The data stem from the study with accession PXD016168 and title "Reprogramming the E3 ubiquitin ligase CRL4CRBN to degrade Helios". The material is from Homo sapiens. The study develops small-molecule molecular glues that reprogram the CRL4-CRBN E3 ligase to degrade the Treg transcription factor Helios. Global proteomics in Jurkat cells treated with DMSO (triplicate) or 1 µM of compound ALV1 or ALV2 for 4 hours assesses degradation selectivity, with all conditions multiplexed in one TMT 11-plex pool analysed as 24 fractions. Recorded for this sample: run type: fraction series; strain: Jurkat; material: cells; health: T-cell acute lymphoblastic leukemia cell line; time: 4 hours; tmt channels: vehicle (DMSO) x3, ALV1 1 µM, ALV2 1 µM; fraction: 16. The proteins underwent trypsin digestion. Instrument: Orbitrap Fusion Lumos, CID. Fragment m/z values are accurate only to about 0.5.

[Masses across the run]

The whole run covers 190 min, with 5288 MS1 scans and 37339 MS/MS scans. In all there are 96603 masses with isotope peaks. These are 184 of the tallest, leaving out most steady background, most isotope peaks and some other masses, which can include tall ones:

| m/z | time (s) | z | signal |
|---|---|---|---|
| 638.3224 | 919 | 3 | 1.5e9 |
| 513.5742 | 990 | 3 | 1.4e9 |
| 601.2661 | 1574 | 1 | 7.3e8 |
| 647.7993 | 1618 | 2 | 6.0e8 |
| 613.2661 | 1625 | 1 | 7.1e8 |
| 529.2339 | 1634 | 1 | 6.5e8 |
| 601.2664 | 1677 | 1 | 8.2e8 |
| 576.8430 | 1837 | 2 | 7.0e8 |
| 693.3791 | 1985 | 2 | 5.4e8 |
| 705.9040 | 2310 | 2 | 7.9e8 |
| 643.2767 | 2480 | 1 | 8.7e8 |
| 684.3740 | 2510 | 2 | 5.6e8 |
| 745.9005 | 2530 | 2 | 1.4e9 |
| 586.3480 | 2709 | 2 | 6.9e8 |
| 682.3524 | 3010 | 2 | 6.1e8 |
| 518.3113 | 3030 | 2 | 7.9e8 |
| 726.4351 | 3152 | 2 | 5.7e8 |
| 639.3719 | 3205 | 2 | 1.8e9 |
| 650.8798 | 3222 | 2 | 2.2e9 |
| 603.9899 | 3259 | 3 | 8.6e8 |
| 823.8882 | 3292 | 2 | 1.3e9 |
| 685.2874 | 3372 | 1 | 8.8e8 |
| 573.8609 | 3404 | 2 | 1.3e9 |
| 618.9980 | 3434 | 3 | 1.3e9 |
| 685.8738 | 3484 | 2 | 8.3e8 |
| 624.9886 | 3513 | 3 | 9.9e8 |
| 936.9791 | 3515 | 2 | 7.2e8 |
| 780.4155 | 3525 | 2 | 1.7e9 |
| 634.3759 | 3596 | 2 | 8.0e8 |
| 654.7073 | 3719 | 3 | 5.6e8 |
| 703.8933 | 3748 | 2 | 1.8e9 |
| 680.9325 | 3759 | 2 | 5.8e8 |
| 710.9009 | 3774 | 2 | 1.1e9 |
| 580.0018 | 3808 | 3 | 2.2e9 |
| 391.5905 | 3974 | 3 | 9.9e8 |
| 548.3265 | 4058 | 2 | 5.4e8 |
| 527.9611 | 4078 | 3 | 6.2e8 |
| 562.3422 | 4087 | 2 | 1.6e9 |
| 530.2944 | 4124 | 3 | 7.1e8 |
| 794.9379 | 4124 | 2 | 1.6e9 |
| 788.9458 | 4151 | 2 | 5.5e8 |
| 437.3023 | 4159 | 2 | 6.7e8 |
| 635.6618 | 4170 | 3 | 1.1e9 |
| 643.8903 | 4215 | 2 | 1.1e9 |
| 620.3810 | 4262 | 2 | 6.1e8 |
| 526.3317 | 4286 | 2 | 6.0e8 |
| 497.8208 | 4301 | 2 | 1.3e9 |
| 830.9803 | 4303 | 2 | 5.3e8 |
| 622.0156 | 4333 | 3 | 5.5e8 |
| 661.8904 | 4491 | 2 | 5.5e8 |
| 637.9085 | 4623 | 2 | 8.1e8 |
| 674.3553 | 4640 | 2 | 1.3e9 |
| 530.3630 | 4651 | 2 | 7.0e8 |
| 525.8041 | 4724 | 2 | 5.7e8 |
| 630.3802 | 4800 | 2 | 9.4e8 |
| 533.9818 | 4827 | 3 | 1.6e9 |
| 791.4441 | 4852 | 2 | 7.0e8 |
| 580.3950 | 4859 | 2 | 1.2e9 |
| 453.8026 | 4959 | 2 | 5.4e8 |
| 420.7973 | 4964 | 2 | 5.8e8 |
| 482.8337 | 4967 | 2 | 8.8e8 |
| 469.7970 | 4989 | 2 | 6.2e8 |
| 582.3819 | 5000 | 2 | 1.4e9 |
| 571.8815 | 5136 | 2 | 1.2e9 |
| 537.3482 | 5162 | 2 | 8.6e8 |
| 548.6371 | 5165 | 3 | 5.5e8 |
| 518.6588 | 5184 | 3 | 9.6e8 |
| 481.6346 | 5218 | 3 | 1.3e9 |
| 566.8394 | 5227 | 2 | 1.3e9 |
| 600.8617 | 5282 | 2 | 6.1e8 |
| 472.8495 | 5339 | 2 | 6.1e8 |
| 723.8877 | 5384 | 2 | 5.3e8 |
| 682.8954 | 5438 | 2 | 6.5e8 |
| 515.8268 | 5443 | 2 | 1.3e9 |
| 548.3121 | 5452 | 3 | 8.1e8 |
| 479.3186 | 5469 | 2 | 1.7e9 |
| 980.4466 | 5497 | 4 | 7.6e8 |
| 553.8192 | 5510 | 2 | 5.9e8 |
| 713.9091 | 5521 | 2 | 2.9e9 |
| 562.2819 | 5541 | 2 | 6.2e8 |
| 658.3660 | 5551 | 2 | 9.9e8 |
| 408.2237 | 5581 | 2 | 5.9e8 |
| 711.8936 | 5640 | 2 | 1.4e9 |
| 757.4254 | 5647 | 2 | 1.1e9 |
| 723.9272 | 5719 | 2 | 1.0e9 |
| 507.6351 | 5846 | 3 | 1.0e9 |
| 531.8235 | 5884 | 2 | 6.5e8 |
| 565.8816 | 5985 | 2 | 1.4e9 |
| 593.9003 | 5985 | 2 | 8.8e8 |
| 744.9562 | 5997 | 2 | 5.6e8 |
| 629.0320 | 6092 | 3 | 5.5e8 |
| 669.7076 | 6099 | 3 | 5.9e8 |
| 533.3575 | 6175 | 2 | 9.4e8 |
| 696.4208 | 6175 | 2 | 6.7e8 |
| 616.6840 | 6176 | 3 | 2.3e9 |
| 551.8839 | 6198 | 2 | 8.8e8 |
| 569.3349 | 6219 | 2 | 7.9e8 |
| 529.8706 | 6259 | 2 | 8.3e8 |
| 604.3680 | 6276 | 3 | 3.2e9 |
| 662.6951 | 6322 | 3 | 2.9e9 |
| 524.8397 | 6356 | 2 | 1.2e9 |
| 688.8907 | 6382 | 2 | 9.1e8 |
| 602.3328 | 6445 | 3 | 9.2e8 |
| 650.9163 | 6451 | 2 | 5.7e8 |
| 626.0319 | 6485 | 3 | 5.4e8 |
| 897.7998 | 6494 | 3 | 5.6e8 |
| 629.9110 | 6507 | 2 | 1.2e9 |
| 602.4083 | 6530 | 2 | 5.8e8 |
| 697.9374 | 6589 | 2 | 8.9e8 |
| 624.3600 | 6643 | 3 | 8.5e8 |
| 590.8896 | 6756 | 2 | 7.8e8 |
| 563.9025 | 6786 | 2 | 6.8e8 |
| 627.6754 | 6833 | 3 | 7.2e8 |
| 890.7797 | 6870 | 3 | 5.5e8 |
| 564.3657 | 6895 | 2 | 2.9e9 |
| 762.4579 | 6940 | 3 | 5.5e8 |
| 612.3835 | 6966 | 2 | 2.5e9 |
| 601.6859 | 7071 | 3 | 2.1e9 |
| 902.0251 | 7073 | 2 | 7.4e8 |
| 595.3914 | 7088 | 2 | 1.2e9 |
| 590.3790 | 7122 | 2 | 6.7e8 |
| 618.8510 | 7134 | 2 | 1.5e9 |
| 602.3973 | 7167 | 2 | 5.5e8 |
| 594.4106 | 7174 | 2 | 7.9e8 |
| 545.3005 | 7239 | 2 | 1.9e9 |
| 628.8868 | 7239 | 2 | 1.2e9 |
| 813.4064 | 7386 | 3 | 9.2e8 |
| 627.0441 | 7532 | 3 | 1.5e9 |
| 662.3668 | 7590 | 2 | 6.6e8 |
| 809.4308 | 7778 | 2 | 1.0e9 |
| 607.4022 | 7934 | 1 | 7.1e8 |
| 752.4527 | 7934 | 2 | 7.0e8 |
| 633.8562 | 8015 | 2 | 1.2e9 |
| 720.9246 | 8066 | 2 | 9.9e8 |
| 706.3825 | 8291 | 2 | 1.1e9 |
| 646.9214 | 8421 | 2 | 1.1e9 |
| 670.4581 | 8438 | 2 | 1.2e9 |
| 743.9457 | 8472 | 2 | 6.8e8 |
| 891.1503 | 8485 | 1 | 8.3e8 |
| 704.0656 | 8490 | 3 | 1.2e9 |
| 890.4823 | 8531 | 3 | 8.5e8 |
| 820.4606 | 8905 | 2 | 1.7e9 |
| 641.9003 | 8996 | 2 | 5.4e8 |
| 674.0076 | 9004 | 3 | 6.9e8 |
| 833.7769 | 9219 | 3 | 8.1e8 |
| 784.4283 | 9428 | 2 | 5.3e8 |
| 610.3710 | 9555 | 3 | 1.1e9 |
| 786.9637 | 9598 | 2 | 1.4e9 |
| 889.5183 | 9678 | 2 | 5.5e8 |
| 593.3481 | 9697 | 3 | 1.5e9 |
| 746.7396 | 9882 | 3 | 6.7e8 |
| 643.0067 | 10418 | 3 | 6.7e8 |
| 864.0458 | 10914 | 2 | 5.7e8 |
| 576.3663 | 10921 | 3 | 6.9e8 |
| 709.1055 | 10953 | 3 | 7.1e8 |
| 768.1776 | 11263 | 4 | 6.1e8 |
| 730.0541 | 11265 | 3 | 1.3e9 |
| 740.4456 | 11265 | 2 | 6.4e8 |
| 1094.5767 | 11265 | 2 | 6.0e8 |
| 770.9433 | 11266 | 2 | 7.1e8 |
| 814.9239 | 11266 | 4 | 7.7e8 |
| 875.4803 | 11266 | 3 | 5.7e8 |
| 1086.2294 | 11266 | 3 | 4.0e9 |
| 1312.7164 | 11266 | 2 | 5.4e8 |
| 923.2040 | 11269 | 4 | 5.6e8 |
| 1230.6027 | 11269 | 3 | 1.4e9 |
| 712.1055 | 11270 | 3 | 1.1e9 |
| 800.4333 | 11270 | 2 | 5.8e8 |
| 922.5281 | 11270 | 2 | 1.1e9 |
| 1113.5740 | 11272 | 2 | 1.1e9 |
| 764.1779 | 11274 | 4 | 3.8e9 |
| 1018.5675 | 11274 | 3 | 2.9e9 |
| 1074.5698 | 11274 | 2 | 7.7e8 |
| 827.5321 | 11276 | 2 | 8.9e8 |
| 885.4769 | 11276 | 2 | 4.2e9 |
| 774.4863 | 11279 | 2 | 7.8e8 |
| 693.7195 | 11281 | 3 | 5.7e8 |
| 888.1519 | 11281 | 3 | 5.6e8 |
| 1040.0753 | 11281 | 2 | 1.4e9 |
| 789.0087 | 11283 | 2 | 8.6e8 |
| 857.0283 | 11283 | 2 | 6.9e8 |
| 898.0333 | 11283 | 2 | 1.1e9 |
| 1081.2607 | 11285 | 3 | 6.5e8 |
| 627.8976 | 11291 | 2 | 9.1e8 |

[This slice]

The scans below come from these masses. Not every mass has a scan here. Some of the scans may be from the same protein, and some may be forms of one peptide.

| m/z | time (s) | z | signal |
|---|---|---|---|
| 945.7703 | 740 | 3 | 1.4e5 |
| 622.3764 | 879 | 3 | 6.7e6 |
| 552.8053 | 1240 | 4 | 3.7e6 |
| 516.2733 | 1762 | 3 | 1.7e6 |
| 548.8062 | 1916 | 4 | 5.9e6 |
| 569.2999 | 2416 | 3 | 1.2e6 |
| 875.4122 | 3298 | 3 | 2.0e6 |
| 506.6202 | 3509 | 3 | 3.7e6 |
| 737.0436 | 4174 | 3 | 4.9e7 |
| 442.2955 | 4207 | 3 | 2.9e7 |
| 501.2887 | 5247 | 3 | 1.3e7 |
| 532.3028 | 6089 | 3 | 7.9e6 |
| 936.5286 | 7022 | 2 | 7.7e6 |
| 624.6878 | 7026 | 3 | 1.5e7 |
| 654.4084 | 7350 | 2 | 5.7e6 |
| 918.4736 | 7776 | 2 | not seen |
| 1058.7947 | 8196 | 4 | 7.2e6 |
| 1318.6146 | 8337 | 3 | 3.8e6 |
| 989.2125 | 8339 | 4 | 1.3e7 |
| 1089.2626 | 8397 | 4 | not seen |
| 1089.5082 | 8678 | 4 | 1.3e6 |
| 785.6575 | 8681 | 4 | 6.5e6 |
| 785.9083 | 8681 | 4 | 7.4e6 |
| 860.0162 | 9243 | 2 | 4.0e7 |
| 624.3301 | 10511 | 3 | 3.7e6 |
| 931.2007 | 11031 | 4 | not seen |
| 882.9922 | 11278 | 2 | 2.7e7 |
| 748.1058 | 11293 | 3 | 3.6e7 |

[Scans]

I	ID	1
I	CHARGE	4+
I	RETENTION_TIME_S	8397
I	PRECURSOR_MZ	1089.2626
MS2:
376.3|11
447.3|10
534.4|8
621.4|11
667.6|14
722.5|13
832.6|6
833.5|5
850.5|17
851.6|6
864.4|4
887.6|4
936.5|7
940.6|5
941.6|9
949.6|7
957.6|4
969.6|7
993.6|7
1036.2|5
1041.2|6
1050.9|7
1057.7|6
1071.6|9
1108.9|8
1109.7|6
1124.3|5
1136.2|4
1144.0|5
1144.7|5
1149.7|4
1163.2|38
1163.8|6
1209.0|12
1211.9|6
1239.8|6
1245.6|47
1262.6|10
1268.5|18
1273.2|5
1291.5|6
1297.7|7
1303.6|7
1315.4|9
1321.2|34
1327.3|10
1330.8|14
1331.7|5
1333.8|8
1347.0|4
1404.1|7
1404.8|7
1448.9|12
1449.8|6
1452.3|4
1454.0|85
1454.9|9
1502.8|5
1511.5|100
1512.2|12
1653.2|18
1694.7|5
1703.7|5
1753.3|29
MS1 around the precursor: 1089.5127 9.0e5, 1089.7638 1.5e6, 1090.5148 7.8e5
Sequences that fit:
1) [TMT6plex]-ADC[Carbamidomethyl]PPGNPAPTSNHGPDATEAEEDFVDPWTVQTSSAK[TMT6plex] [99%]
Annotation: b27^2 = 1511.5; b26^2 = 1454.0; b29^2 = 1653.2; y6 = 850.5; y10^2 = 667.6; b24^2 = 1330.8; y5 = 722.5; b22^2 = 1209.0; y11 = 1448.9; y1 = 376.3; y4 = 621.4; y2 = 447.3; b7 = 941.6; y3 = 534.4; y10 = 1333.8; b25^2 = 1404.1; b18^2 = 993.6; y7 = 949.6; y6 iso1 = 851.6; y11 iso1 = 1449.8; y6-18 = 832.6; b21^2 = 1144.0; b23^2 = 1273.2

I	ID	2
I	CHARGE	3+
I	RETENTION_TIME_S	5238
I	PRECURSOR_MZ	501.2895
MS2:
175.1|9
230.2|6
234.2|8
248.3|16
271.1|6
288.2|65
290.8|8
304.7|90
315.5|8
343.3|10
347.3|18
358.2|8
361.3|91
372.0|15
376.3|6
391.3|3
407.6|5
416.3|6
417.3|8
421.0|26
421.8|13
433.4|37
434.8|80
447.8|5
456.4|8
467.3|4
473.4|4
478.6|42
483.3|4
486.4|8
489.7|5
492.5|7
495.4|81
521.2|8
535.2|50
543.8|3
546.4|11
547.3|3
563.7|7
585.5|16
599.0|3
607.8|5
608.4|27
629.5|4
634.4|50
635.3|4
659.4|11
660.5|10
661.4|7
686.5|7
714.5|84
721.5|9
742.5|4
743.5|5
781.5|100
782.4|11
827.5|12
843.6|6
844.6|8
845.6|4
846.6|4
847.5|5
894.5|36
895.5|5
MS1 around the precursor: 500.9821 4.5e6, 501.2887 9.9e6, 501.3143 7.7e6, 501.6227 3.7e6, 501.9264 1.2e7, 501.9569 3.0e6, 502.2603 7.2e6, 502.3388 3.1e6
Sequences that fit:
1) [TMT6plex]-QHLLFMSQIR [99%]
Annotation: y6 = 781.5; b4^2 = 361.3; b3^2 = 304.7; b5^2 = 434.8; y2 = 288.2; y5 = 634.4; y7 = 894.5; b3 = 608.4; b2^2 = 248.3; y6 iso1 = 782.4; y1 = 175.1; b4 = 721.5; b1 = 358.2; y3 = 416.3; y7^2 = 447.8; y7 iso1 = 895.5; a2 = 467.3; y5 iso1 = 635.3; y6^2 = 391.3

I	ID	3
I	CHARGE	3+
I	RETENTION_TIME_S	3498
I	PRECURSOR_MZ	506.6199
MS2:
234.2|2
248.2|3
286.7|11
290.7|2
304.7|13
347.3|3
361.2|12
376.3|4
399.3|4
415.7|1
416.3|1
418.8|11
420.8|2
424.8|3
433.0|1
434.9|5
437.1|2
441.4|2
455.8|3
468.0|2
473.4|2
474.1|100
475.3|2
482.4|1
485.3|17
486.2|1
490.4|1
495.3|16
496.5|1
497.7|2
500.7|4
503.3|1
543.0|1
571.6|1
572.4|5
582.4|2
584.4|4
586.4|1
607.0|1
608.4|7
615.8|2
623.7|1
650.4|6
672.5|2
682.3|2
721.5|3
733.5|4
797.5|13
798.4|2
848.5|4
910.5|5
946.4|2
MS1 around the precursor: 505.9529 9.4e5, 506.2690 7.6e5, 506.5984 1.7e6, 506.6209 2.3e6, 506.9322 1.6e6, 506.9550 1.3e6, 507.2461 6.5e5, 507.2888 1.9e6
Against scan 2, this peptide measures about 15.99 Da heavier. Shared peaks include that scan's b2^2, b3, b3^2, b4, b4^2 and b5^2. Shifted by that mass, divided by the ion's charge: that scan's y5 to 650.4, y6 to 797.5, y7 to 910.5, y7^2 to 455.8.
Sequences that fit:
1) [TMT6plex]-QHLLFM[Oxidation]SQIR [99%]
Annotation: y4-18 = 485.3; b2 = 495.3; b3^2 = 304.7; y6 = 797.5; b4^2 = 361.2; b3 = 608.4; y5 = 650.4; y7 = 910.5; b5^2 = 434.9; precursor-18^3 = 500.7; b4 = 721.5; y7^2 = 455.8; b2^2 = 248.2; y6 iso1 = 798.4; b2 iso1 = 496.5; y4-18 iso1 = 486.2

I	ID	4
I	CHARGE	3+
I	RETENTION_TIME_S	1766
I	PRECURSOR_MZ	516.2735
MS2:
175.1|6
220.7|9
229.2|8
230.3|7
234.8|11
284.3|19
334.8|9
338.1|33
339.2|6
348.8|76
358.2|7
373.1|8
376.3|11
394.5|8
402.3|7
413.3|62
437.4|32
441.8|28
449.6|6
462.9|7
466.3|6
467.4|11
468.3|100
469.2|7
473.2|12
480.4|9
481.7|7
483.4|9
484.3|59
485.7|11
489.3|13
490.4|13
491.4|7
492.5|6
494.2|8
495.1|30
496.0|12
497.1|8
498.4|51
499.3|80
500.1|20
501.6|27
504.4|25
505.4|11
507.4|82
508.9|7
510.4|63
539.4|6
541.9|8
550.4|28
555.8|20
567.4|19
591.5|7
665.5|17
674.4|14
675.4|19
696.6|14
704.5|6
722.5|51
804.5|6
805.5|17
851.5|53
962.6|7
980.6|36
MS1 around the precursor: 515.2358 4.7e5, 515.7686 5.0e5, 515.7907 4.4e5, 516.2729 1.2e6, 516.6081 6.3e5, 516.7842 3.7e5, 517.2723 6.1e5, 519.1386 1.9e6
Sequences that fit:
1) [TMT6plex]-THVEEGDIVYR [99%]
Annotation: b2 = 468.3; b7^2 = 499.3; b4^2 = 348.8; precursor-18^3 = 510.4; b5^2 = 413.3; y7 = 851.5; y6 = 722.5; y8 = 980.6; y2 = 338.1; y3 = 437.4; y4 = 550.4; b6^2 = 441.8; b8^2 = 555.8; b3^2 = 284.3; b3 = 567.4; y5 = 665.5; b7-18^2 = 490.4; b2^2 = 234.8; b2 iso1 = 469.2; y8-18 = 962.6; y1 = 175.1; y6-18 = 704.5; a3 = 539.4

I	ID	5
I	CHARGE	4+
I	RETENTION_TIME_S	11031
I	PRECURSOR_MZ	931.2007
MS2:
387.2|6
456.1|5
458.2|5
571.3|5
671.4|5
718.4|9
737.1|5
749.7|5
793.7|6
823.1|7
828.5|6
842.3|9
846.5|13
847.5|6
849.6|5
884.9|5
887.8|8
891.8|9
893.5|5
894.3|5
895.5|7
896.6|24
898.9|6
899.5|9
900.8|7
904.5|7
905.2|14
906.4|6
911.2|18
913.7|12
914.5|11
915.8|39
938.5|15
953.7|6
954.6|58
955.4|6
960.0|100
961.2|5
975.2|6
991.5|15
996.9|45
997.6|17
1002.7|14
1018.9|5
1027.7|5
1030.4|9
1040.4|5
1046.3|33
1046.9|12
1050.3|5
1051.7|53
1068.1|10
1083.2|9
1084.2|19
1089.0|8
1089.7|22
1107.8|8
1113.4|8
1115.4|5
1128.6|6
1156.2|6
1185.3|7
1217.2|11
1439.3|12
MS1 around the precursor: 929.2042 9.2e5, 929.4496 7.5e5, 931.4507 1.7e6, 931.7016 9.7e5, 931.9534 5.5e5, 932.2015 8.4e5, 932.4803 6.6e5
Sequences that fit: no reliable match

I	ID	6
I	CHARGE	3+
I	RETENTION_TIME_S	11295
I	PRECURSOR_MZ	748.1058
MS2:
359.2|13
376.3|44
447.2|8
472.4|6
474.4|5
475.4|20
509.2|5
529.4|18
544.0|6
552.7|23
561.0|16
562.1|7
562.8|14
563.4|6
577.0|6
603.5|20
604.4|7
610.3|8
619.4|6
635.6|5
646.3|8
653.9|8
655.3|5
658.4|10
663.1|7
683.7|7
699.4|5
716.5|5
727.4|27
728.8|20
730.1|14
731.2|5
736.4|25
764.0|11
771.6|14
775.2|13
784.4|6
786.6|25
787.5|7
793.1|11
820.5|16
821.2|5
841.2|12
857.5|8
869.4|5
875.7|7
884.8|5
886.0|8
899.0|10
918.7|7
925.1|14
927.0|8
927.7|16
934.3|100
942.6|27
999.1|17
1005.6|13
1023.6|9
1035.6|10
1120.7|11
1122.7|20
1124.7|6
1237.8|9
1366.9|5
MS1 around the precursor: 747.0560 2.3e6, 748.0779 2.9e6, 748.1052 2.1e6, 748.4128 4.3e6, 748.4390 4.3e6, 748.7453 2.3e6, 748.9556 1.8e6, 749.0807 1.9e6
Sequences that fit:
1) [TMT6plex]-VTENIPQIISFIEGIIAR [90%]
Annotation: b15^2 = 942.6; b11-18^2 = 727.4; b5 = 786.6; b11^2 = 736.4; y13^2 = 728.8; y5 = 529.4; b16^2 = 999.1; y7 = 771.6; y9 = 1005.6; y3 = 359.2; b12^2 = 793.1; y6 = 658.4; b9 = 1237.8; b13^2 = 857.5; b14^2 = 886.0; b10-18^2 = 653.9; b10^2 = 663.1; y8 = 918.7; b5 iso1 = 787.5; y4 = 472.4; b8 = 1124.7; b9^2 = 619.4

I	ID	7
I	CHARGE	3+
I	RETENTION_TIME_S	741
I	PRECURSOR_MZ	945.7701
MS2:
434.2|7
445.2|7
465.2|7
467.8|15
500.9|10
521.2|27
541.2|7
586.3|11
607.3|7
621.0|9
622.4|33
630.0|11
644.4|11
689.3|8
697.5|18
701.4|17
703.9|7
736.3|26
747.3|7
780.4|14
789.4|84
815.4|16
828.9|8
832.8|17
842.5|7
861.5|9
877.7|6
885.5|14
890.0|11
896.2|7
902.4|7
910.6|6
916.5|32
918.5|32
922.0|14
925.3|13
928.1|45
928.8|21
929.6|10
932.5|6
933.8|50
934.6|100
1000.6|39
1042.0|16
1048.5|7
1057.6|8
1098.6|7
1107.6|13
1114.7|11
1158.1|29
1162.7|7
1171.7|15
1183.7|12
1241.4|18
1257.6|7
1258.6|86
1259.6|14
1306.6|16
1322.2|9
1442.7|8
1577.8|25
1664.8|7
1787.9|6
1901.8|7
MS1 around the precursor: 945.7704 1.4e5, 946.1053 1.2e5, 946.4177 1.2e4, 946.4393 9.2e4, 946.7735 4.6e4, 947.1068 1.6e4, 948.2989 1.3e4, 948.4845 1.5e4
Sequences that fit:
1) [TMT6plex]-ASPSENNAGGGSPSSGSGGNPTNTSGTTR [99%]
Annotation: y9 = 934.6; b12 = 1258.6; y17^2 = 789.4; b8 = 1000.6; y6 = 622.4; y21^2 = 918.5; y9-18 = 916.5; b24^2 = 1158.1; y5 = 521.2; y7 = 736.3; y17 = 1577.8; y15^2 = 697.5; b5 = 701.4; y18^2 = 832.8; y14 = 1306.6; b6 = 815.4; b11 = 1171.7; y9^2 = 467.8; y17-18^2 = 780.4; b19-18^2 = 885.5; b12 iso1 = 1259.6; b23^2 = 1107.6; b11^2 = 586.3; y20^2 = 890.0; b12^2 = 630.0; b10 = 1114.7; b8^2 = 500.9; b28-18^2 = 1322.2; y19^2 = 861.5; b9 = 1057.6; b14 = 1442.7; y10 = 1048.5; y12 = 1162.7; b23-18^2 = 1098.6; b7^2 = 465.2; y18 = 1664.8; b20 = 1901.8; y4 = 434.2; b19 = 1787.9

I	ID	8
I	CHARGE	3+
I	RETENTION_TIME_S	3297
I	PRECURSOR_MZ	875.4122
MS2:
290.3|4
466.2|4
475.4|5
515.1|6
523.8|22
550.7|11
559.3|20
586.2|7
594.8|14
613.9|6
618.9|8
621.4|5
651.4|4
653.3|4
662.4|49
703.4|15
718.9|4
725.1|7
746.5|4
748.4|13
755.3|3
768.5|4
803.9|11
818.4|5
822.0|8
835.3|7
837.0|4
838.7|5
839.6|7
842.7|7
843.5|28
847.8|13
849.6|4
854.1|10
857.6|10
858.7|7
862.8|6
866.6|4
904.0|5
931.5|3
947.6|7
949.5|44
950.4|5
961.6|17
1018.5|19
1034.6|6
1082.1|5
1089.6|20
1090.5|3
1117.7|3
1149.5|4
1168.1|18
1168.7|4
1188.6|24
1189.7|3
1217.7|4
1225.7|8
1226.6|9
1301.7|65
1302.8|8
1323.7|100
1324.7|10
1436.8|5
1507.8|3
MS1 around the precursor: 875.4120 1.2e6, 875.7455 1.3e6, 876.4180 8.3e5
Sequences that fit:
1) [TMT6plex]-MSQGDSNPAAIPHAAEDIQGDDR [99%]
Annotation: y12 = 1323.7; b11 = 1301.7; y12^2 = 662.4; b7 = 949.5; b10 = 1188.6; b8^2 = 523.8; y9 = 1018.5; b21^2 = 1168.1; b17^2 = 961.6; y6 = 703.4; b10^2 = 594.8; b5 = 748.4; b14^2 = 803.9; y12 iso1 = 1324.7; y11 = 1226.6; b22^2 = 1225.7; b11 iso1 = 1302.8; y8 = 947.6; b6 = 835.3; b15^2 = 839.6; y11^2 = 613.9; y13 = 1436.8; b19^2 = 1082.1; b16^2 = 904.0; b7 iso1 = 950.4; y16^2 = 838.7; b13^2 = 768.5; b11^2 = 651.4; y2 = 290.3; y12-18^2 = 653.3; y13^2 = 718.9; b10 iso1 = 1189.7; b7-18 = 931.5; b9 = 1117.7; y14 = 1507.8

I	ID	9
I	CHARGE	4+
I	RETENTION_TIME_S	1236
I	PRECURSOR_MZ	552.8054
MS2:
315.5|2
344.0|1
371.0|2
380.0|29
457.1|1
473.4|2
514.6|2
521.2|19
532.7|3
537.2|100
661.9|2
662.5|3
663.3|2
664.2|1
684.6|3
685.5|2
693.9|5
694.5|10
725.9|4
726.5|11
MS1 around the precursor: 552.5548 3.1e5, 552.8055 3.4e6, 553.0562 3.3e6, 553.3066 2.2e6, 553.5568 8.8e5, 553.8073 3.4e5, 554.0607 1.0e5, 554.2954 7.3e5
Sequences that fit:
1) [TMT6plex]-VK[TMT6plex]PEEM[Oxidation]M[Oxidation]DERPK[TMT6plex] [99%]
Annotation: y4^2 = 380.0; b5^2 = 521.2; b8^2 = 725.9

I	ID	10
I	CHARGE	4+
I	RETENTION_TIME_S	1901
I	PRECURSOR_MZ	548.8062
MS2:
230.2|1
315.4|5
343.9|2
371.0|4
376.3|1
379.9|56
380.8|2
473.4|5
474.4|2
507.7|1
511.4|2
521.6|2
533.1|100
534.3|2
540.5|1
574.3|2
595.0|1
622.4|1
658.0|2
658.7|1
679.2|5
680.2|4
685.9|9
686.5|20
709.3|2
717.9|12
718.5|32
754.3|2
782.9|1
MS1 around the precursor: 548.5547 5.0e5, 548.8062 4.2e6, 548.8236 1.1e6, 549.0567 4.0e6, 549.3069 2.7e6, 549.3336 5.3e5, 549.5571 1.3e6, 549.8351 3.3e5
Against scan 9, the neutral mass is about 16.00 Da lighter. The peaks in common include that scan's b5^2 and y4^2. Moved by the same mass, divided by the ion's charge: that scan's b8^2 to 717.9.
Sequences that fit:
1) [TMT6plex]-VK[TMT6plex]PEEM[Oxidation]MDERPK[TMT6plex] [85%]
2) [TMT6plex]-VK[TMT6plex]PEEMM[Oxidation]DERPK[TMT6plex] [15%]
Annotation, assuming the first: y4^2 = 379.9; b2 = 686.5; b8^2 = 717.9; y2 = 473.4; y3^2 = 315.4; b10^3 = 574.3; b5^2 = 521.6; y2 iso1 = 474.4

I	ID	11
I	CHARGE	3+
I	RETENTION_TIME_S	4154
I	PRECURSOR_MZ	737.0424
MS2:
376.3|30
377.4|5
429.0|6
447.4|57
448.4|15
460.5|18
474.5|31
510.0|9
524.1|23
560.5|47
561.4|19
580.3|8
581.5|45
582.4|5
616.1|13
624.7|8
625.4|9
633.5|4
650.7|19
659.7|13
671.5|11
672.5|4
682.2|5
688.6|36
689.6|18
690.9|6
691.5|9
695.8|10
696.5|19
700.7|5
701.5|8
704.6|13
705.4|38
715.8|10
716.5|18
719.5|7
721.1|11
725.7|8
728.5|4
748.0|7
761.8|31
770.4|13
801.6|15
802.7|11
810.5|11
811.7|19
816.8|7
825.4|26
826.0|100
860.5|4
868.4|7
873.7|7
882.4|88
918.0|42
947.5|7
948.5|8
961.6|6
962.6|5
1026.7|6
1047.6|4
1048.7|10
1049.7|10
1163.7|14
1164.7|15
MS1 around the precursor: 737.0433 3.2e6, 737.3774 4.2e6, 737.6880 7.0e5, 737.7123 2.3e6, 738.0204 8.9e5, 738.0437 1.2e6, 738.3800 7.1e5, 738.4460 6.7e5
Sequences that fit:
1) [TMT6plex]-EYQC[Carbamidomethyl]HVDSC[Carbamidomethyl]LQLAK[TMT6plex] [99%]
Annotation: y2 = 447.4; y3 = 560.5; b7^2 = 581.5; y4 = 688.6; b5^2 = 474.5; b10^2 = 761.8; y1 = 376.3; b11^2 = 825.4; b6^2 = 524.1; y3 iso1 = 561.4; y4 iso1 = 689.6; y5 = 801.6; y2 iso1 = 448.4; y8 = 1163.7; b8-18^2 = 616.1; b4 = 810.5; y4-17 = 671.5; y7 = 1048.7; y10-18^2 = 691.5; b8^2 = 624.7; b5 = 947.5; y6 = 961.6; y1 iso1 = 377.4; y6 iso1 = 962.6; y10^2 = 700.7; y4-17 iso1 = 672.5

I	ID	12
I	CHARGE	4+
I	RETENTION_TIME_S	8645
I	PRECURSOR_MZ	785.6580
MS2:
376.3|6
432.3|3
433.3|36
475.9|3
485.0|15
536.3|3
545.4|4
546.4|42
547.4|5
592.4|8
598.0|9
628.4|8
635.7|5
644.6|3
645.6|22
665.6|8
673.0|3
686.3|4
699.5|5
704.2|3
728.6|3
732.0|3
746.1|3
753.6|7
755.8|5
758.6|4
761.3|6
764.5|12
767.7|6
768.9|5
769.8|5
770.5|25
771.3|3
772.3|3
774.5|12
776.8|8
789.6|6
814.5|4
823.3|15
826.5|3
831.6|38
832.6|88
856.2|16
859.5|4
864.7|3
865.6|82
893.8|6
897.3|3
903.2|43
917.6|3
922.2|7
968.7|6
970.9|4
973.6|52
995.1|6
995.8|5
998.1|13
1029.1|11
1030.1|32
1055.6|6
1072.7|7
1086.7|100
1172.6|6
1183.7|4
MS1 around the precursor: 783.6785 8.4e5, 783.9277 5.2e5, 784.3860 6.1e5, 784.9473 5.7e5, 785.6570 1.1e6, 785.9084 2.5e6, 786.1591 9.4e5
Sequences that fit:
1) [TMT6plex]-C[Carbamidomethyl]SSSYSQQIFRPC[Carbamidomethyl]DLIHGEVLGK[TMT6plex] [99%]
Annotation: b16^2 = 1086.7; b19^3 = 832.6; b20^3 = 865.6; b14^2 = 973.6; b21^3 = 903.2; y3 = 546.4; y6 = 831.6; y2 = 433.3; b15^2 = 1030.1; y4 = 645.6; y7^2 or y11-18^3 = 485.0; y5 = 774.5; y9^2 = 598.0; y4-17 = 628.4; y1 = 376.3; y7 = 968.7; y3 iso1 = 547.4; b18^2 = 1183.7; a3 = 536.3

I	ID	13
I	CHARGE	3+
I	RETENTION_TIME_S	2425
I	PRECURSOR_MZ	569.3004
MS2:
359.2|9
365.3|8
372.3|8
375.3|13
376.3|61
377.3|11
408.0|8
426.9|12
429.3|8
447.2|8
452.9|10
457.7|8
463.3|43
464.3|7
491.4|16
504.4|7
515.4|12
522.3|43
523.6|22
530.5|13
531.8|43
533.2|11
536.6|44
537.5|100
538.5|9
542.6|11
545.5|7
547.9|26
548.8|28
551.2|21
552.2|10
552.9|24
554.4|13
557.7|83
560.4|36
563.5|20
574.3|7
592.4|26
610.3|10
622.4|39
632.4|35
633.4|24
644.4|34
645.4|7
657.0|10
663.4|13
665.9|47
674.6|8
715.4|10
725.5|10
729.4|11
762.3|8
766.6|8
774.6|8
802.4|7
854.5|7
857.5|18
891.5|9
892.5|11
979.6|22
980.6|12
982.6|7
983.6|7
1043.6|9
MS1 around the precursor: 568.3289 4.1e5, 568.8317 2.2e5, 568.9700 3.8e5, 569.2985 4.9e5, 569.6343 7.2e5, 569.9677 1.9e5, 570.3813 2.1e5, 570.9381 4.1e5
Sequences that fit:
1) [TMT6plex]-EPC[Carbamidomethyl]LQGEAESK[TMT6plex] [99%]
Annotation: b8^2 = 557.7; y1 = 376.3; b10^2 = 665.9; b7^2 = 522.3; y2 = 463.3; b9^2 = 622.4; y3 = 592.4; precursor-18^3 = 563.5; b5 = 857.5; y4 = 663.4; b4 = 729.4; y1 iso1 = 377.3; b10-18^2 = 657.0; b1 = 359.2; b7 = 1043.6; y10^2 = 674.6; b5^2 = 429.3; b6^2 = 457.7; b4^2 = 365.3; y3-18 = 574.3; y2 iso1 = 464.3

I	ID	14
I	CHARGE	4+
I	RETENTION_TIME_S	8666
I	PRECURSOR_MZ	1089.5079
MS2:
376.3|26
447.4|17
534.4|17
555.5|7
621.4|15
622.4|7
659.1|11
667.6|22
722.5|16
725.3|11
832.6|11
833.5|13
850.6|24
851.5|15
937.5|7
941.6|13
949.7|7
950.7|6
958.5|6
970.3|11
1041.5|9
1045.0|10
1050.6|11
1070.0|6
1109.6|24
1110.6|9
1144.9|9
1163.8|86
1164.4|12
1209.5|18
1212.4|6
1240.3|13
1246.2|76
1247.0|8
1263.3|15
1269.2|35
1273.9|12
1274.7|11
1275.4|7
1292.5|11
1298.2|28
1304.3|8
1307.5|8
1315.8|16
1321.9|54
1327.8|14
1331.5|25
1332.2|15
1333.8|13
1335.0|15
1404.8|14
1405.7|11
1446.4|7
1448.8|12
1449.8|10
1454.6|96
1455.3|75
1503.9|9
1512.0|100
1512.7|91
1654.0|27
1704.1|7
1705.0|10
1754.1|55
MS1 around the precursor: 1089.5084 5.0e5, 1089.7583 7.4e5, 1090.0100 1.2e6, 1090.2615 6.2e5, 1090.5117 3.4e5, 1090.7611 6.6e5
Compared with scan 1, the neutral mass is about 0.98 Da heavier. Shared peaks include that scan's y3, y4, y5, y6, y7, y10, y10^2 and y11.
Sequences that fit:
1) [TMT6plex]-ADC[Carbamidomethyl]PPGNPAPTSN[Deamidated]HGPDATEAEEDFVDPWTVQTSSAK[TMT6plex] [70%]
2) [TMT6plex]-ADC[Carbamidomethyl]PPGN[Deamidated]PAPTSNHGPDATEAEEDFVDPWTVQTSSAK[TMT6plex] [5%]
Annotation, assuming the first: b27^2 = 1512.0; b26^2 = 1454.6; y21-18^2 = 1269.2; y1 = 376.3; b24^2 = 1331.5; y6 = 850.6; b9 = 1109.6; y10^2 = 667.6; b22^2 = 1209.5; y2 = 447.4; y3 = 534.4; y5 = 722.5; y10-18 = 1315.8; y4 = 621.4; y6 iso1 = 851.5; b25^2 = 1404.8; b7 = 941.6; y10 = 1333.8; y6-17 = 833.5; y11 = 1448.8; b23^2 = 1273.9; y6-18 = 832.6; y8 = 1050.6; y11 iso1 = 1449.8; b9 iso1 = 1110.6; b21^2 = 1144.9; y4 iso1 = 622.4; y7 = 949.7; b30^2 = 1704.1; b9^2 = 555.5; y17^2 = 1070.0; b17^2 = 958.5

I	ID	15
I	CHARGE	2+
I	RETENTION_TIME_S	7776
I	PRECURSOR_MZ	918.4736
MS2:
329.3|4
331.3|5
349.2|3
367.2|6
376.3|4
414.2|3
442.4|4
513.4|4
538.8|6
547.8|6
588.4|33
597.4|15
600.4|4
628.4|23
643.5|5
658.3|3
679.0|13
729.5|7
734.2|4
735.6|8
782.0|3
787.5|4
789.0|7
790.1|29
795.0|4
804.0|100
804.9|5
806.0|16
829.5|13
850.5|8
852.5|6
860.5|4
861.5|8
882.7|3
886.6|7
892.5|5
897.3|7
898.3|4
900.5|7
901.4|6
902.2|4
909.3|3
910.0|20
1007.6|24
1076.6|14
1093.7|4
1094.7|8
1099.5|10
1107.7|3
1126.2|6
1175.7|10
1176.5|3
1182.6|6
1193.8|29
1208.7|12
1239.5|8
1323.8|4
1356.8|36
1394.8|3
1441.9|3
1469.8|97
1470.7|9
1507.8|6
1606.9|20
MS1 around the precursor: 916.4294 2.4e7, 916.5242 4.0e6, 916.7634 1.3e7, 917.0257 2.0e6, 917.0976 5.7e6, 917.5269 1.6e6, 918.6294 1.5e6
Sequences that fit:
1) [TMT6plex]-VLADTYDSVYLHPN [99%]
Annotation: b12^2 = 804.0; b11 = 1469.8; b10 = 1356.8; b9 = 1193.8; b7 = 1007.6; b4 = 628.4; b12 = 1606.9; b8-18 = 1076.6; y7 = 829.5; y10 = 1208.7; b9-18 = 1175.7; b11 iso1 = 1470.7; b8 = 1094.7; b5 = 729.5; y13 = 1507.8; y3 = 367.2; y5 = 643.5; b6 = 892.5; a4 = 600.4; y11 = 1323.8; b3 = 513.4; b2 = 442.4; b1 = 329.3; y3-18 = 349.2; y9 = 1107.7; y12 = 1394.8; a11 = 1441.9

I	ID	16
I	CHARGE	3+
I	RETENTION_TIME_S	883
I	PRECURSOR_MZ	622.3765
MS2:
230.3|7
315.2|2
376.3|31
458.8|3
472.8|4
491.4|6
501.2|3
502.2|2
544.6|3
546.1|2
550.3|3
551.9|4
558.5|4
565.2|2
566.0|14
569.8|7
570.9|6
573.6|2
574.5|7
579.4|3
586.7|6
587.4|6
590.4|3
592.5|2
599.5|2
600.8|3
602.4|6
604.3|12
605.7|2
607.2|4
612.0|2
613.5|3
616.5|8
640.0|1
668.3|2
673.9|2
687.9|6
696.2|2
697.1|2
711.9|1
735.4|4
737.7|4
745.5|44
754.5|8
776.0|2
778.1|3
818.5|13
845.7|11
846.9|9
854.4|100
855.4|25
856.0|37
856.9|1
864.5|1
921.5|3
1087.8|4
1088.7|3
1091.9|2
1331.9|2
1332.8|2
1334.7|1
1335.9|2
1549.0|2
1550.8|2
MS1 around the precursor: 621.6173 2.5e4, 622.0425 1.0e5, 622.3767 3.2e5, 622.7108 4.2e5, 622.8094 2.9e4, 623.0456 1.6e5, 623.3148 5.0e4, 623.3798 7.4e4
Sequences that fit:
1) [TMT6plex]-K[TMT6plex]K[TMT6plex]GEDEDK[TMT6plex] [99%]
Annotation: b7^2 = 745.5; y1 = 376.3; b4^2 = 566.0; precursor-18^3 = 616.5; b6^2 = 687.9; y3-18 = 602.4; y2 = 491.4; b1 = 587.4; y4 = 735.4; b2^2 = 472.8; y6 = 921.5; y5 = 864.5

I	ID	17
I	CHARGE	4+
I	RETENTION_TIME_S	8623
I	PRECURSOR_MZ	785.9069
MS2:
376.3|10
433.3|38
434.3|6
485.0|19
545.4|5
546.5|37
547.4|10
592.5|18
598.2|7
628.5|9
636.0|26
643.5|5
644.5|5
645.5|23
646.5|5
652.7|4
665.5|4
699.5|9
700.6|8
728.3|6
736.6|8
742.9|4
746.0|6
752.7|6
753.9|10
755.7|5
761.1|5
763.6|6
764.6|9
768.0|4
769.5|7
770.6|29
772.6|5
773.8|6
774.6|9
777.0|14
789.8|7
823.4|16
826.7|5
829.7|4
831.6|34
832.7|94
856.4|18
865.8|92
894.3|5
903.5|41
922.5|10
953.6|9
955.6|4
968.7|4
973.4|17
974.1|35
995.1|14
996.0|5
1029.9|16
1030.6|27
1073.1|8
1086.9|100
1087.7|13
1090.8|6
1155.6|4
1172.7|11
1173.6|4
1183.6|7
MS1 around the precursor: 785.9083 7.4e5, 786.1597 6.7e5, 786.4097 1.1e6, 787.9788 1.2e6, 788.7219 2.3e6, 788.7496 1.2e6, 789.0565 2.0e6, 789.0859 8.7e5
Sequences that fit:
1) [TMT6plex]-C[Carbamidomethyl]SSSYSQQIFRPC[Carbamidomethyl]DLIHGEVLGK[TMT6plex] selected as M+1 [80%]
2) [TMT6plex]-C[Carbamidomethyl]SSSYSQQ[Deamidated]IFRPC[Carbamidomethyl]DLIHGEVLGK[TMT6plex] [5%]
Annotation, assuming the first: b16^2 = 1086.9; b19^3 = 832.7; b20^3 = 865.8; b21^3 = 903.5; y2 = 433.3; y3 = 546.5; y6 = 831.6; b9^2 = 636.0; y4 = 645.5; b14^2 = 973.4; b15^2 = 1029.9; y3 iso1 = 547.4; y1 = 376.3; b22^3 = 922.5; y4-17 = 628.5; y5 = 774.6; b18^2 = 1183.6; y2 iso1 = 434.3; y4 iso1 = 646.5; y7 = 968.7

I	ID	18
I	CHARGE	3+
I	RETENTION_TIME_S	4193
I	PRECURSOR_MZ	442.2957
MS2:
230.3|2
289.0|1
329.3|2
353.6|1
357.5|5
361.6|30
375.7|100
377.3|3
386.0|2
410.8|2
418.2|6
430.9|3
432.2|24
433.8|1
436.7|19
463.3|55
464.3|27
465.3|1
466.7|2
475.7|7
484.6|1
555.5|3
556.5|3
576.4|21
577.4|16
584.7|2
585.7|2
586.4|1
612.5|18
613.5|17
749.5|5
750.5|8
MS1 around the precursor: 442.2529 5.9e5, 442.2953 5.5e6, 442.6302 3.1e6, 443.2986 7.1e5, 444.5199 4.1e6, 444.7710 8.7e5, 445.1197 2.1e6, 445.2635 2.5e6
Sequences that fit:
1) [TMT6plex]-VLIGHISK[TMT6plex] [99%]
Annotation: b5^2 = 375.7; y2 = 463.3; b6^2 = 432.2; y3 = 576.4; precursor-18^3 = 436.7; b4 = 612.5; b5 = 749.5; y4^2 = 357.5; b3 = 555.5; y5^2 = 386.0; b1 = 329.3

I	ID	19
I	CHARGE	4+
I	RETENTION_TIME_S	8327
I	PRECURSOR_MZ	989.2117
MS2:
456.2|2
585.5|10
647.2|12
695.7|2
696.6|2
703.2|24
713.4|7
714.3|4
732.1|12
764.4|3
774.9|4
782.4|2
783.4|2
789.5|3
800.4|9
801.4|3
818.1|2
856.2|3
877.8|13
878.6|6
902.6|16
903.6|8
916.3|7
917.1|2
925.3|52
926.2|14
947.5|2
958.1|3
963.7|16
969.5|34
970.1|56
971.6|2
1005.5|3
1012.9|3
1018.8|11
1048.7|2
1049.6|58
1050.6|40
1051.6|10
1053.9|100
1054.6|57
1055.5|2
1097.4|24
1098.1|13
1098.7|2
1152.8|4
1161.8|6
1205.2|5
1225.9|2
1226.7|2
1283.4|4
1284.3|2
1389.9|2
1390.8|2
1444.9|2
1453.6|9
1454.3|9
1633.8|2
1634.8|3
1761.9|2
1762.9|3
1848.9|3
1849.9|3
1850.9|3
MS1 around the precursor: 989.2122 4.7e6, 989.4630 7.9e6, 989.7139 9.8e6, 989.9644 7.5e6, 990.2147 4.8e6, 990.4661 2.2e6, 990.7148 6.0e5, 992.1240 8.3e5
Sequences that fit:
1) [TMT6plex]-DTLDDLFPNEDEQSPAPSPGGGDVSGQHGGYEIPAR [90%]
Annotation: y22^2 = 1053.9; b7 = 1049.6; b14^2 = 925.3; b7 iso1 = 1050.6; y20^2 or y29^3 = 969.5; y23^2 = 1097.4; b6 = 902.6; y18^2 = 877.8; y23^3 = 732.1; y5 or y18^3 = 585.5; y29^2 = 1453.6; y16^2 = 800.4; b6 iso1 = 903.6; y26^2 = 1283.4; b5 = 789.5; b14 = 1848.9; b14 iso1 = 1849.9; b13 iso1 = 1762.9; b10 = 1389.9; b10 iso1 = 1390.8; y4 = 456.2; b12 = 1633.8; b13 = 1761.9

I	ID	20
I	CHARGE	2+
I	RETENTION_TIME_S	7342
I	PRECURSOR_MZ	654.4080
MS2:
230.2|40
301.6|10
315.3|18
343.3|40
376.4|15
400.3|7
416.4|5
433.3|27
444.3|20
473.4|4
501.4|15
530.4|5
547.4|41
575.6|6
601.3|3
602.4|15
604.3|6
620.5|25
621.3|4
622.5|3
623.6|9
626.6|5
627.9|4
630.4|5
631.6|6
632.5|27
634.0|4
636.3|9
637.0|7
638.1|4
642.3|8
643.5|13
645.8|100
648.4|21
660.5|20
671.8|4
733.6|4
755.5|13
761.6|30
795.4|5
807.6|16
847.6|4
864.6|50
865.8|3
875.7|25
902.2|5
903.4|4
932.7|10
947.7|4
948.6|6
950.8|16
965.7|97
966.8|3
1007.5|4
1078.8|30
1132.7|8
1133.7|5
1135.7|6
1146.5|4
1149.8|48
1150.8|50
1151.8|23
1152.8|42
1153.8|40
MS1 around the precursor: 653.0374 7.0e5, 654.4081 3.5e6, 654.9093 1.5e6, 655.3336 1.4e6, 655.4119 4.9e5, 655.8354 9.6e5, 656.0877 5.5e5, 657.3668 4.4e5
Sequences that fit:
1) [TMT6plex]-LTGFLNGK[TMT6plex] [99%]
Annotation: precursor-18^2 = 645.8; y7 = 965.7; y6 = 864.6; y3 = 547.4; b1 = 343.3; b5 = 761.6; y2 = 433.3; a4 = 620.5; b6 = 875.7; b4 = 648.4; y4 = 660.5; b2 = 444.3; a1 = 315.3; y5 = 807.6; y1 = 376.4; b3 = 501.4; y4-17 = 643.5; b7 = 932.7; y7-17 = 948.6; b4-18 = 630.4; y3-17 = 530.4; a5 = 733.6; a3 = 473.4; y7-18 = 947.7; y7 iso1 = 966.8; y6 iso1 = 865.8

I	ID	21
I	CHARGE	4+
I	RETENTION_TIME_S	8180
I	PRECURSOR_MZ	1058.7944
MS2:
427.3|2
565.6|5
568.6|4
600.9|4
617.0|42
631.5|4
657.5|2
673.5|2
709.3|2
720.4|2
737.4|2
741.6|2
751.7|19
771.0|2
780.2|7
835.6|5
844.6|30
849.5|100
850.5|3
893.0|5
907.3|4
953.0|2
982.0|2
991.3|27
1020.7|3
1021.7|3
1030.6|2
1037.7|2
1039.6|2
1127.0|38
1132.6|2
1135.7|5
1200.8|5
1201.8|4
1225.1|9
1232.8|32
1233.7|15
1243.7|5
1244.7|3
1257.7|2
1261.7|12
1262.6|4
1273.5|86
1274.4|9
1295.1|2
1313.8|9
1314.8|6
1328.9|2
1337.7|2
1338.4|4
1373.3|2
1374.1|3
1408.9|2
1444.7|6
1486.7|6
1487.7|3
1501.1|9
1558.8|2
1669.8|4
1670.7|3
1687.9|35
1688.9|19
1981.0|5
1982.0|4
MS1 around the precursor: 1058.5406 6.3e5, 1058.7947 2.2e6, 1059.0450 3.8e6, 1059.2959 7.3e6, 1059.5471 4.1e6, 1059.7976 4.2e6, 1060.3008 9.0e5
Sequences that fit:
1) EEEEEEK[TMT6plex]EPEAEPPVPPQVSVEVALPPPAEHEVK[TMT6plex] [90%]
Annotation: y22^3 = 849.5; y22^2 = 1273.5; y9^2 = 617.0; y19^2 = 1127.0; b12 = 1687.9; y9 = 1232.8; b12^2 = 844.6; b15^2 or y26^3 = 991.3; y19^3 = 751.7; b12 iso1 = 1688.9; y9 iso1 = 1233.7; b8 = 1261.7; y21^2 = 1225.1; b25^2 = 1501.1; b11^2 = 780.2; y8 = 1135.7; b15 = 1981.0; b8-18 = 1243.7; b13^2 = 893.0; b8 iso1 = 1262.6; b12-18 = 1669.8; b8^2 = 631.5; y8^2 = 568.6; b15 iso1 = 1982.0; b11 = 1558.8; y10^2 = 673.5; y4 = 741.6; b7 = 1132.6

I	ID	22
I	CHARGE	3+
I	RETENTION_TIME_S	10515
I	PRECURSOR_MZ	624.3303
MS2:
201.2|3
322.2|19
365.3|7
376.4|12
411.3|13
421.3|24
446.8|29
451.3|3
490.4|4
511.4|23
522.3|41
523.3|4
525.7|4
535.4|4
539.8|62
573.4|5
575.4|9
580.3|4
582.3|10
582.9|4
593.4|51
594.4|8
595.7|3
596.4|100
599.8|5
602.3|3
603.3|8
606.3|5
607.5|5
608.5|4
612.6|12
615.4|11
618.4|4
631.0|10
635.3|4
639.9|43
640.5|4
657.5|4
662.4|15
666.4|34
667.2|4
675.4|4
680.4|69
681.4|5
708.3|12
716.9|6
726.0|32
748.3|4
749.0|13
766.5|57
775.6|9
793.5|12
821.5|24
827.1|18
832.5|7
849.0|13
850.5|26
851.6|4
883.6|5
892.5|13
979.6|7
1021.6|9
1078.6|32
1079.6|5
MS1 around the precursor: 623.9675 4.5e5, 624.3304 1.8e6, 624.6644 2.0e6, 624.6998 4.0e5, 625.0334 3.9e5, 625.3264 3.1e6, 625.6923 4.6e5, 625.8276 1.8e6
Sequences that fit:
1) [TMT6plex]-GEYEIAEGISATVFR [99%]
Annotation: b9^2 = 596.4; y6 = 680.4; b8^2 = 539.8; b13-18^2 = 766.5; y5 = 593.4; b10^2 = 639.9; y4 = 522.3; b11-18^2 = 666.4; b12^2 = 726.0; b8 = 1078.6; b6^2 = 446.8; y8 = 850.5; y3 = 421.3; b5 = 821.5; b7^2 = 511.4; y2 = 322.2; y6-18 = 662.4; b5^2 = 411.3; b14^2 = 849.0; b6 = 892.5; b4 = 708.3; y7 = 793.5; b10-18^2 = 631.0; y11^2 = 582.3; y5-18 = 575.4; b13^2 = 775.6; b7 = 1021.6; y5 iso1 = 594.4; y9 = 979.6; y8-18 = 832.5; b12-18^2 = 716.9; y6 iso1 = 681.4; b8 iso1 = 1079.6; y11-18^2 = 573.4; y8 iso1 = 851.6; b11^2 = 675.4; y9^2 = 490.4; y4 iso1 = 523.3

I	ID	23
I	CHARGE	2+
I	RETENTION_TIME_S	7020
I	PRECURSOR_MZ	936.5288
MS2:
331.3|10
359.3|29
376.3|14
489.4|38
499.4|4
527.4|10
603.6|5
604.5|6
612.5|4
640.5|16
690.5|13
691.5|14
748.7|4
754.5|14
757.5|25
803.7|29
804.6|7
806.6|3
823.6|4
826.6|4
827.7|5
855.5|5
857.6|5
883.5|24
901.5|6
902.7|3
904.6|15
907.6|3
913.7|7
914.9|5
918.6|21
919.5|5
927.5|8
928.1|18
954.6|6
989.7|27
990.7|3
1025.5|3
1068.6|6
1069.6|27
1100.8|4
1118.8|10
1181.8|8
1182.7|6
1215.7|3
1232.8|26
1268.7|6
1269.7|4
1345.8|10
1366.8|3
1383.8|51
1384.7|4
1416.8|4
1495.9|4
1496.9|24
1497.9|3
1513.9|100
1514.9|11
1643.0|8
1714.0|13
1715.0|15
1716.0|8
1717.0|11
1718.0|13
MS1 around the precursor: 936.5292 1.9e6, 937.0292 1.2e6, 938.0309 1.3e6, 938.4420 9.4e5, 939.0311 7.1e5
Sequences that fit:
1) [TMT6plex]-EPALNEANLSN[Deamidated]LK[TMT6plex] [95%]
Annotation: y12 = 1513.9; b11 = 1383.8; y2 = 489.4; b1 = 359.3; y7 = 989.7; y9 = 1232.8; y12^2 = 757.5; b6 = 883.5; b12 = 1496.9; y6 = 918.6; b4 = 640.5; b5 = 754.5; y4 = 691.5; y1 = 376.3; y12 iso1 = 1514.9; a1 = 331.3; y10 = 1345.8; y8 = 1118.8; b3 = 527.4; b9 = 1181.8; precursor-18^2 = 927.5; y5 = 804.6; b7 = 954.6; b8 = 1068.6; b10 = 1268.7; b9 iso1 = 1182.7; y6-17 = 901.5; y3 = 604.5; y6 iso1 = 919.5; a6 = 855.5; a3 = 499.4; b11 iso1 = 1384.7; b10 iso1 = 1269.7; y8-18 = 1100.8; a4 = 612.5; y11 = 1416.8; y12-18 = 1495.9; y9-17 = 1215.7; y7 iso1 = 990.7; b11-17 = 1366.8; b12 iso1 = 1497.9

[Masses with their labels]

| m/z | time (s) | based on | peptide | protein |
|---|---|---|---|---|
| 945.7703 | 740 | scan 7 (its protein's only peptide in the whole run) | [TMT6plex]-ASPSENNAGGGSPSSGSGGNPTNTSGTTR | SNRK (rests on one peptide) |
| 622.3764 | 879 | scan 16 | [TMT6plex]-K[TMT6plex]K[TMT6plex]GEDEDK[TMT6plex] | PSME1 |
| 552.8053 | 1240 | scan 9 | [TMT6plex]-VK[TMT6plex]PEEM[Oxidation]M[Oxidation]DERPK[TMT6plex] | ACIN1 |
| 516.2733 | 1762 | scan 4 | [TMT6plex]-THVEEGDIVYR | LRRC8A |
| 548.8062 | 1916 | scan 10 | [TMT6plex]-VK[TMT6plex]PEEM[Oxidation]MDERPK[TMT6plex] (site uncertain) | ACIN1 |
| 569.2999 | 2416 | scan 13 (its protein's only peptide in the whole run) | [TMT6plex]-EPC[Carbamidomethyl]LQGEAESK[TMT6plex] | ST3GAL4 (rests on one peptide) |
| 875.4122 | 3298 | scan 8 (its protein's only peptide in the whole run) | [TMT6plex]-MSQGDSNPAAIPHAAEDIQGDDR | PAFAH1B2 (rests on one peptide) |
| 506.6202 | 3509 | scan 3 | [TMT6plex]-QHLLFM[Oxidation]SQIR | KLC2 |
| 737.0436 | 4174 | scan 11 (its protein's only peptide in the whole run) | [TMT6plex]-EYQC[Carbamidomethyl]HVDSC[Carbamidomethyl]LQLAK[TMT6plex] | UIMC1 (rests on one peptide) |
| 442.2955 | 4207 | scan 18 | [TMT6plex]-VLIGHISK[TMT6plex] | GTF3C4 |
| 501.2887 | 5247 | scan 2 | [TMT6plex]-QHLLFMSQIR | KLC2 |
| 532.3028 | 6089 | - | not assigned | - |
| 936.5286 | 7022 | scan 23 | [TMT6plex]-EPALNEANLSN[Deamidated]LK[TMT6plex] | PSME1 |
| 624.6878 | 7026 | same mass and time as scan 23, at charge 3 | [TMT6plex]-EPALNEANLSN[Deamidated]LK[TMT6plex] | PSME1 |
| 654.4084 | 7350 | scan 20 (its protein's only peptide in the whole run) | [TMT6plex]-LTGFLNGK[TMT6plex] | SRRM1 (rests on one peptide) |
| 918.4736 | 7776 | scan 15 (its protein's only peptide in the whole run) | [TMT6plex]-VLADTYDSVYLHPN | HDAC6 (rests on one peptide) |
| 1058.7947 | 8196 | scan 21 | EEEEEEK[TMT6plex]EPEAEPPVPPQVSVEVALPPPAEHEVK[TMT6plex] | ACIN1 |
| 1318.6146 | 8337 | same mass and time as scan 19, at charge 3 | [TMT6plex]-DTLDDLFPNEDEQSPAPSPGGGDVSGQHGGYEIPAR | KLC2 |
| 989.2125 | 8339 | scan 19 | [TMT6plex]-DTLDDLFPNEDEQSPAPSPGGGDVSGQHGGYEIPAR | KLC2 |
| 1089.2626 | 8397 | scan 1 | [TMT6plex]-ADC[Carbamidomethyl]PPGNPAPTSNHGPDATEAEEDFVDPWTVQTSSAK[TMT6plex] | WARS1 |
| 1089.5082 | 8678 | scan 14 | [TMT6plex]-ADC[Carbamidomethyl]PPGNPAPTSN[Deamidated]HGPDATEAEEDFVDPWTVQTSSAK[TMT6plex] (uncertain) | WARS1, if the peptide is right |
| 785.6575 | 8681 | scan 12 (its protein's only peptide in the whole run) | [TMT6plex]-C[Carbamidomethyl]SSSYSQQIFRPC[Carbamidomethyl]DLIHGEVLGK[TMT6plex] | LIMK2 (rests on one peptide) |
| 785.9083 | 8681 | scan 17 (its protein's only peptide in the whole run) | [TMT6plex]-C[Carbamidomethyl]SSSYSQQIFRPC[Carbamidomethyl]DLIHGEVLGK[TMT6plex] selected as M+1 (uncertain) | LIMK2 (rests on one peptide) |
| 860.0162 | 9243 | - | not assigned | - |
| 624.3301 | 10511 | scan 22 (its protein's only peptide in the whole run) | [TMT6plex]-GEYEIAEGISATVFR | KCTD20 (rests on one peptide) |
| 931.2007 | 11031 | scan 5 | not assigned | - |
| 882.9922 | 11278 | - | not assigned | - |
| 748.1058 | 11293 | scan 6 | [TMT6plex]-VTENIPQIISFIEGIIAR | CARS2 |

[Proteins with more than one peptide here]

- Scans 2, 3 and 19: 2 peptides of Kinesin light chain 2 (KLC2, Q9H0B6). These scans cover residues 135-144 and 162-197 of its 622 residues.
- Scans 9, 10 and 21: 2 peptides of Apoptotic chromatin condensation inducer in the nucleus (ACIN1, Q9UKV3). These scans cover residues 314-325 and 936-969 of its 1341 residues.
- Scans 16 and 23: 2 peptides of Proteasome activator complex subunit 1 (PSME1, Q06323). These scans cover residues 46-58 and 90-97 of its 249 residues.